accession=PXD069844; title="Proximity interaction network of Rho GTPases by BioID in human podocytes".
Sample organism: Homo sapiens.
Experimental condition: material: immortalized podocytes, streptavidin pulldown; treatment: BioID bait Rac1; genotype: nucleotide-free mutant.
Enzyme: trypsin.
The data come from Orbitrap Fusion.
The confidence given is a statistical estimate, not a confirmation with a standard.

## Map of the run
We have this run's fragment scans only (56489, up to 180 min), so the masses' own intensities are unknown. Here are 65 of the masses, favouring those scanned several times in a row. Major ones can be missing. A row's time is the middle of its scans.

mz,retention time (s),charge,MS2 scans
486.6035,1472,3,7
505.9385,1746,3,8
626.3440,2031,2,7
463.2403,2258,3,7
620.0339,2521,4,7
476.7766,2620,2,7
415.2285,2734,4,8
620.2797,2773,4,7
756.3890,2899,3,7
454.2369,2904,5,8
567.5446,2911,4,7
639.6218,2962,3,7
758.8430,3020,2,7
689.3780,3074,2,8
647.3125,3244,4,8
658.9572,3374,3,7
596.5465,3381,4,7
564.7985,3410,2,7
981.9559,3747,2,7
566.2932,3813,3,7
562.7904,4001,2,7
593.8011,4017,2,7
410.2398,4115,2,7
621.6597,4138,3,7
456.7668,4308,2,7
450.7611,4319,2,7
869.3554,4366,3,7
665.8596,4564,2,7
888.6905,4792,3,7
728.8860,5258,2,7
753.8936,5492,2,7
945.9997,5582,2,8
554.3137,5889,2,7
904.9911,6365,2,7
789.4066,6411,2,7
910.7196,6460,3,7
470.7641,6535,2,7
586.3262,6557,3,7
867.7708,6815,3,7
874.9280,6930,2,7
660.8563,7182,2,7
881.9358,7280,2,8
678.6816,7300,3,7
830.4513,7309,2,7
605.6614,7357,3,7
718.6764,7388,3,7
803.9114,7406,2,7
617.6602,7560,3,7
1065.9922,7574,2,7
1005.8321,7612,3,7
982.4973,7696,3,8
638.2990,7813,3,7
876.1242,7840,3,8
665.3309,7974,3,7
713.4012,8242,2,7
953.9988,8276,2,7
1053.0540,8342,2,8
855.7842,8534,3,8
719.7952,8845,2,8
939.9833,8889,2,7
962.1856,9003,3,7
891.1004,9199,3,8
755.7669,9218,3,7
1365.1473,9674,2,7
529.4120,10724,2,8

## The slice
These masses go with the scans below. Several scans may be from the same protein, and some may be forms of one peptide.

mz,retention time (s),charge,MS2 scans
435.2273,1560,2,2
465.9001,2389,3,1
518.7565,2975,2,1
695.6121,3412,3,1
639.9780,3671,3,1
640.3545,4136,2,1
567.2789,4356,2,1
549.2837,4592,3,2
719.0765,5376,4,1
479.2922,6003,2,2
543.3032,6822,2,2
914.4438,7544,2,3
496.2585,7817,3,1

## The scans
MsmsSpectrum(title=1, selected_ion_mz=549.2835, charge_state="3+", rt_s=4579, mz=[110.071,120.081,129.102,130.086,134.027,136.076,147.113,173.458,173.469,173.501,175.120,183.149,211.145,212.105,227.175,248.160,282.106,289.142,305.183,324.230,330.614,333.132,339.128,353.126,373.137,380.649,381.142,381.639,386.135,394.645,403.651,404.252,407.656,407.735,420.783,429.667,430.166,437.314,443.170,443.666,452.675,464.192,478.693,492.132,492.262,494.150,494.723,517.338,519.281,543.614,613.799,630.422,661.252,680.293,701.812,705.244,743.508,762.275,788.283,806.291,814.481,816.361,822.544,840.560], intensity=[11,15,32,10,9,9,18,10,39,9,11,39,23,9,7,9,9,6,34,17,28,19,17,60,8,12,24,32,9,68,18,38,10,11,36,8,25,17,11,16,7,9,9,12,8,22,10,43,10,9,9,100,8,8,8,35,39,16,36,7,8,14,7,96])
Peak labels:
147.113: y1 +K
404.252: y3 +KE
517.338: y4 +L
840.560: y7 +LLP
420.783: y7++
806.291: b7
129.102: y1-H2O
130.086: y1-NH3
822.544: y7-H2O
788.283: b7-H2O
543.614: precursor-NH3+++
324.230: internal LLP
437.314: internal LLPL
Best match: DEETGLC(+58.01)LLPLKEK 85%
From: Desmoplakin (DSP, P15924)

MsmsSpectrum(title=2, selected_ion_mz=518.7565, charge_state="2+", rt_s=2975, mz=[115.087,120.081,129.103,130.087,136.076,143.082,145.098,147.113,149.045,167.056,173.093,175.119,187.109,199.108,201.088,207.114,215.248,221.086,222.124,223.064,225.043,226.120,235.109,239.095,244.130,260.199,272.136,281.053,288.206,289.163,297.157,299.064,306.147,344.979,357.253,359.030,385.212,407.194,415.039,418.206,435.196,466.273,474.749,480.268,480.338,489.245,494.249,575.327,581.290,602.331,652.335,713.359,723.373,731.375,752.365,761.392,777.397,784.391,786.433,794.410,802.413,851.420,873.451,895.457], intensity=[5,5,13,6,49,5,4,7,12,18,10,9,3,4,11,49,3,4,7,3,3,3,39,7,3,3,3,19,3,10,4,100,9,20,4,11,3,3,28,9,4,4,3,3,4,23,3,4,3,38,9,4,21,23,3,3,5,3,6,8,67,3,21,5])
Peak labels:
175.119: y1 +R
289.163: y2 +N
418.206: y3 +E
489.245: y4 +A
602.331: y5 +L
731.375: y6 +E
802.413: y7 +A
873.451: y8 +A
235.109: b2 +YA
306.147: b3 +A
435.196: b4 +E
272.136: y2-NH3
713.359: y6-H2O
784.391: y7-H2O
207.114: a2
407.194: a4
173.093: internal AE-CO
201.088: internal AE
385.212: internal AAEL
136.076: immonium Y
Best match: YAAELAENR 99%
From: Receptor-type tyrosine-protein phosphatase eta (PTPRJ, Q12913)
Probable co-eluting peptide: AATAAADFTAK, 2+, precursor 519.27. Ions: b2 143.082, y1 147.113, b3 244.130, y4 466.273, y6 652.335, y7 723.373, y8 794.410, y9 895.457

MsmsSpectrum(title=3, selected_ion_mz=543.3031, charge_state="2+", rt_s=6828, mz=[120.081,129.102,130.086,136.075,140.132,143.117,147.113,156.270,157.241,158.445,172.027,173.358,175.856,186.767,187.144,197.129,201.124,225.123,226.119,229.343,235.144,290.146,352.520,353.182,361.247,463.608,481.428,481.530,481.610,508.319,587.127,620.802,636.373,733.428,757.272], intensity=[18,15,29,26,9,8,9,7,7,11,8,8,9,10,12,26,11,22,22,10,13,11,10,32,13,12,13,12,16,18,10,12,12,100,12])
Peak labels:
147.113: y1 +K
361.247: y3 +TL
508.319: y4 +F
636.373: y5 +Q
733.428: y6 +P
225.123: b2 +(-17.03)-QL
353.182: b3 +Q
129.102: y1-H2O
130.086: y1-NH3
197.129: a2
226.119: internal QP
120.081: immonium F
Best match: (-17.03)-QLQPQFTLK 99%
From: Vang-like protein 2 (VANGL2, Q9ULK5)

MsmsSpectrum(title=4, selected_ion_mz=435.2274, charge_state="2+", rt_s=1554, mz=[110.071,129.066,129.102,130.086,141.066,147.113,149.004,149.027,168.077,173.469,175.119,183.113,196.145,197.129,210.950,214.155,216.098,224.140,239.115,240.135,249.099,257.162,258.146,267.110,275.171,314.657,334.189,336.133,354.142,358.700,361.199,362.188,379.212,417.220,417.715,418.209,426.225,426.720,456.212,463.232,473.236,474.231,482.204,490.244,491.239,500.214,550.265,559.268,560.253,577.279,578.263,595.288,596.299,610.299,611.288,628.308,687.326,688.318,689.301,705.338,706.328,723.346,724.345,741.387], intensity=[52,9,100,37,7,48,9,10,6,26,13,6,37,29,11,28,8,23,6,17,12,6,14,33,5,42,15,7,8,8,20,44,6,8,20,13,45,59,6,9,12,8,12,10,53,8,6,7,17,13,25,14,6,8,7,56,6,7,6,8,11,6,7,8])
Peak labels:
147.113: y1 +K
275.171: y2 +Q
491.239: y4 +ES
628.308: y5 +H
314.657: y5++
741.387: y6 +L
379.212: b3 +QLH
595.288: b5 +ES
723.346: b6 +Q
129.102: y1-H2O
130.086: y1-NH3
257.162: y2-H2O
258.146: y2-NH3
473.236: y4-H2O
610.299: y5-H2O
611.288: y5-NH3
224.140: b2-H2O
361.199: b3-H2O
362.188: b3-NH3
490.244: b4-H2O
577.279: b5-H2O
578.263: b5-NH3
705.338: b6-H2O
706.328: b6-NH3
214.155: a2
426.225: precursor-H2O++
426.720: precursor-NH3++
216.098: internal SQ
239.115: internal HE-CO
249.099: internal HE-H2O
267.110: internal HE
336.133: internal HES-H2O
354.142: internal HES
482.204: internal HESQ
110.071: immonium H
Best match: QLHESQK 98%
From: Src substrate cortactin (CTTN, Q14247)

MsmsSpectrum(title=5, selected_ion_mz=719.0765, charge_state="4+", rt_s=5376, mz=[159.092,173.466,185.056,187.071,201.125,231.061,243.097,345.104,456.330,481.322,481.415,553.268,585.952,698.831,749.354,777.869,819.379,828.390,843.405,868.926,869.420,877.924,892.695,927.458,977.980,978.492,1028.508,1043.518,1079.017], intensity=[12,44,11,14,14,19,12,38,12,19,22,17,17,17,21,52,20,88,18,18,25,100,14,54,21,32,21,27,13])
Peak labels:
843.405: y7
1043.518: y9 +SI
698.831: y12++ +SEH
749.354: y13++ +T
777.869: y14++ +G
828.390: y15++ +T
877.924: y16++ +V
927.458: y17++ +V
977.980: y18++ +T
1028.508: y19++ +T
231.061: b2 +DD
345.104: b3 +N
819.379: y15-H2O++
868.926: y16-H2O++
187.071: internal GE
201.125: internal TV
159.092: immonium W
Best match: DDNWGETTTVVTGTSEHSISHDDLTR 99%
From: Vang-like protein 2 (VANGL2, Q9ULK5)

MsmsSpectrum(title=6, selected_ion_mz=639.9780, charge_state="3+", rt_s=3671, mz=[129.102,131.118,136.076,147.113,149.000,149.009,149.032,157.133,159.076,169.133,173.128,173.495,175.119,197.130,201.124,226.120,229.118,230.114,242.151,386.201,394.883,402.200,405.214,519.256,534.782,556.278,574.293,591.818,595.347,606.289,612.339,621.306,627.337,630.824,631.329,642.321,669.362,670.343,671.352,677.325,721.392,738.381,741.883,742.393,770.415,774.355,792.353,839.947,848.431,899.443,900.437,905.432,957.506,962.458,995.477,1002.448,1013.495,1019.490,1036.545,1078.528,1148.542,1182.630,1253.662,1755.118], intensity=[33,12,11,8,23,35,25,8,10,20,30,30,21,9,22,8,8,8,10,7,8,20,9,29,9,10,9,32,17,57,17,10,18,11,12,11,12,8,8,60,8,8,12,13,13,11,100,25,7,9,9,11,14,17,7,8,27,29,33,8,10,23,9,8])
Peak labels:
175.119: y1 +R
405.214: y3 +TE
519.256: y4 +N
606.289: y5 +S
677.325: y6 +A
792.353: y7 +D
905.432: y8 +L
962.458: y9 +G
1019.490: y10 +G
1148.542: y11 +E
402.200: b4
612.339: b6 +PL
669.362: b7 +G
770.415: b8 +T
899.443: b9 +E
1013.495: b11 +GG
621.306: b13++ +LD
774.355: y7-H2O
1002.448: y10-NH3
900.437: y18-NH3++
995.477: b11-H2O
159.076: internal GT
201.124: internal LD-CO
229.118: internal LD
Best match: TKGDPLGTEGGLDASNTER 99%
From: Receptor-type tyrosine-protein phosphatase eta (PTPRJ, Q12913)

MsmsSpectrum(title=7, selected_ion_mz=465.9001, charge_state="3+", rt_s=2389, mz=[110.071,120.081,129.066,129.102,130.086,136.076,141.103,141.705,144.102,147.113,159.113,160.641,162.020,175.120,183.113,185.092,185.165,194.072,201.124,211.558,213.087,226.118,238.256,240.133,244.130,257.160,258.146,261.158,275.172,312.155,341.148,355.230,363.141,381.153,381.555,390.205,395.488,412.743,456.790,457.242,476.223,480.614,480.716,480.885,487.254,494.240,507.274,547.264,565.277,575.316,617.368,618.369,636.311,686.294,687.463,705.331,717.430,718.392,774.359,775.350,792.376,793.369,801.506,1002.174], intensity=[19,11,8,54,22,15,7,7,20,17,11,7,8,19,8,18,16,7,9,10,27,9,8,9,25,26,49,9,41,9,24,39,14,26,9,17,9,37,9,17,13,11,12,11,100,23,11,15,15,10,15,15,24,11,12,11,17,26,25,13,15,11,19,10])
Peak labels:
147.113: y1 +K
275.172: y2 +Q
390.205: y3 +D
487.254: y4 +P
244.130: y4++
381.153: b3 +ENH
494.240: b4 +L
565.277: b5 +A
636.311: b6 +A
129.102: y1-H2O
130.086: y1-NH3
257.160: y2-H2O
258.146: y2-NH3
363.141: b3-H2O
476.223: b4-H2O
547.264: b5-H2O
705.331: b7-H2O
792.376: b8-H2O
312.155: internal VPD
341.148: internal PDQ
110.071: immonium H
Best match: ENHLAASSVPDQK 99%
From: Cordon-bleu protein-like 1 (COBLL1, Q53SF7)

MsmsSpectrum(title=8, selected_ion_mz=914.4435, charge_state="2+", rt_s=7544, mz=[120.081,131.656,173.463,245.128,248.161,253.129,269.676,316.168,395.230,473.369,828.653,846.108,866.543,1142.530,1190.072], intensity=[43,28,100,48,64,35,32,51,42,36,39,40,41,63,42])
Peak labels:
248.161: y2 +TK
395.230: y3 +F
1142.530: y9
245.128: b2 +FP
316.168: b3 +A
120.081: immonium F
Best match: FPAAGLEQEEFDVFTK 90%
From: BMP-2-inducible protein kinase (BMP2K, Q9NSY1)

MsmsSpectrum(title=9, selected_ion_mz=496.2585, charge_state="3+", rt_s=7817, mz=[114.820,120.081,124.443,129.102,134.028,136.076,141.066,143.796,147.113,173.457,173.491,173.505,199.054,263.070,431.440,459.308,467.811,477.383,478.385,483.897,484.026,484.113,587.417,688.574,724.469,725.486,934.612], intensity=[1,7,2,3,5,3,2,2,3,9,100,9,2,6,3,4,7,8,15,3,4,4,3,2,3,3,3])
Peak labels:
147.113: y1 +K
587.417: y5
724.469: y6 +H
934.612: y8 +PL
467.811: y8++
129.102: y1-H2O
134.028: a1
263.070: a2
120.081: immonium F
Best match: C(+58.01)EFDPLHTLLLK 90%
From: Cordon-bleu protein-like 1 (COBLL1, Q53SF7)

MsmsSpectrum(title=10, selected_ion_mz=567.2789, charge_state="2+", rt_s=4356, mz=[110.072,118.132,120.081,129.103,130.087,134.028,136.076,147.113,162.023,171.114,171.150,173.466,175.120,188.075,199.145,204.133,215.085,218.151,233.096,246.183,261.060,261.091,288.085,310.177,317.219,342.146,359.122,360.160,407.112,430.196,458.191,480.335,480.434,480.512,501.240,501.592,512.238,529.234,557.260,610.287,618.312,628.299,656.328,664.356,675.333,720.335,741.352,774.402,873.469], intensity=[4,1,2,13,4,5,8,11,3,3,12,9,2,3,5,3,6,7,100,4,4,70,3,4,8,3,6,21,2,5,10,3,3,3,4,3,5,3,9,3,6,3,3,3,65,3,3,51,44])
Peak labels:
147.113: y1 +K
218.151: y2 +A
317.219: y3 +V
774.402: y7
873.469: y8 +V
261.091: b2 +VC(+58.01)
360.160: b3 +V
129.103: y1-H2O
130.087: y1-NH3
342.146: b3-H2O
233.096: a2
171.114: internal VA
458.191: internal NDDL
Best match: VC(+58.01)VNDDLVAK 99%
From: Putative ATP-dependent RNA helicase TDRD12 (TDRD12, Q587J7)

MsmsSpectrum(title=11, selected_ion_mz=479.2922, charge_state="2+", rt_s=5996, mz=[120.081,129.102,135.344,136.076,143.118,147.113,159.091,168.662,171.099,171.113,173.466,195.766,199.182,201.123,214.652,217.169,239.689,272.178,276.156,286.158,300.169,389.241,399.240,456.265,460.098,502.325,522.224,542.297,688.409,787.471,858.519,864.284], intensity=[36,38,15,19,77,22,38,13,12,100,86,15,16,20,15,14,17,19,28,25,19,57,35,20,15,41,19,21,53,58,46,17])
Peak labels:
147.113: y1 +K
276.156: y2 +E
389.241: y3 +L
502.325: y4 +I
688.409: y5 +W
787.471: y6 +V
858.519: y7 +A
171.113: b2 +VA
456.265: b4 +VW
129.102: y1-H2O
143.118: a2
272.178: internal WI-CO
286.158: internal VW
300.169: internal WI
399.240: internal VWI
542.297: internal WILE
159.091: immonium W
Best match: VAVWILEK 99%
From: Vang-like protein 2 (VANGL2, Q9ULK5)

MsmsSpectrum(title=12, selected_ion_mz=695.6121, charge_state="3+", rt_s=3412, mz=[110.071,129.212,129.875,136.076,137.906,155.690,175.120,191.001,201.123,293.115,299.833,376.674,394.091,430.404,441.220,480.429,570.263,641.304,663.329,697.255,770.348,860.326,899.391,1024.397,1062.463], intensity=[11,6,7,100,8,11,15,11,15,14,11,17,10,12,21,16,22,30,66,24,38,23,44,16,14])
Peak labels:
175.120: y1 +R
441.220: y3 +HE
570.263: y4 +E
641.304: y5 +A
770.348: y6 +E
899.391: y7 +E
1062.463: y8 +Y
697.255: b6
860.326: b7 +Y
376.674: y6-H2O++
293.115: internal EY
110.071: immonium H
136.076: immonium Y
Best match: DNSHNEYYYEEAEHER 99%
From: Vang-like protein 2 (VANGL2, Q9ULK5)

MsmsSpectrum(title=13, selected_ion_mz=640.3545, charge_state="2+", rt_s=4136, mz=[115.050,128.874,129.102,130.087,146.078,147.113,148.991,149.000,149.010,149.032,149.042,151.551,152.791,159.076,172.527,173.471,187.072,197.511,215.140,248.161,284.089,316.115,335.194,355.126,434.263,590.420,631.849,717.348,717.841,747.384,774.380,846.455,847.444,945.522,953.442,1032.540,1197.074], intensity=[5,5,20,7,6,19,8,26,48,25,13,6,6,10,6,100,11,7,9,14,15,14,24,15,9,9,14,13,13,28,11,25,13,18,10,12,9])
Peak labels:
147.113: y1 +K
248.161: y2 +T
335.194: y3 +S
434.263: y4 +V
747.384: b6
846.455: b7 +V
945.522: b8 +V
1032.540: b9 +S
129.102: y1-H2O
130.087: y1-NH3
631.849: precursor-NH3++
Best match: RQDFSLVVSTK 99%
From: Vang-like protein 2 (VANGL2, Q9ULK5)

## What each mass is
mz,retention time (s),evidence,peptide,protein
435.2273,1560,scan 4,QLHESQK,CTTN
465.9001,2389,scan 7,ENHLAASSVPDQK,COBLL1
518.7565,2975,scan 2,YAAELAENR,PTPRJ
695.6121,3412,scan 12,DNSHNEYYYEEAEHER,VANGL2
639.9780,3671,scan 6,TKGDPLGTEGGLDASNTER,PTPRJ
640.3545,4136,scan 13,RQDFSLVVSTK,VANGL2
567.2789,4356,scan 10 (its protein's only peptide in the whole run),VC(+58.01)VNDDLVAK,TDRD12 (rests on one peptide)
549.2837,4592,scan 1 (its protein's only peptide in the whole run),DEETGLC(+58.01)LLPLKEK,DSP (rests on one peptide)
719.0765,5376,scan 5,DDNWGETTTVVTGTSEHSISHDDLTR,VANGL2
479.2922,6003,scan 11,VAVWILEK,VANGL2
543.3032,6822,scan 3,(-17.03)-QLQPQFTLK,VANGL2
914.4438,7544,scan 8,FPAAGLEQEEFDVFTK,BMP2K
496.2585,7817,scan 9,C(+58.01)EFDPLHTLLLK,COBLL1

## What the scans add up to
- Scans 2 and 6: 2 peptides of Receptor-type tyrosine-protein phosphatase eta (PTPRJ, Q12913). These scans cover residues 280-298 and 1058-1066 of its 1337 residues.
- Scans 3, 5, 11, 12 and 13: 5 peptides of Vang-like protein 2 (VANGL2, Q9ULK5). These scans cover residues 65-90, 241-249, 271-278, 335-350 and 482-492 of its 521 residues.
- Scans 7 and 9: 2 peptides of Cordon-bleu protein-like 1 (COBLL1, Q53SF7). These scans cover residues 180-191 and 578-590 of its 1128 residues.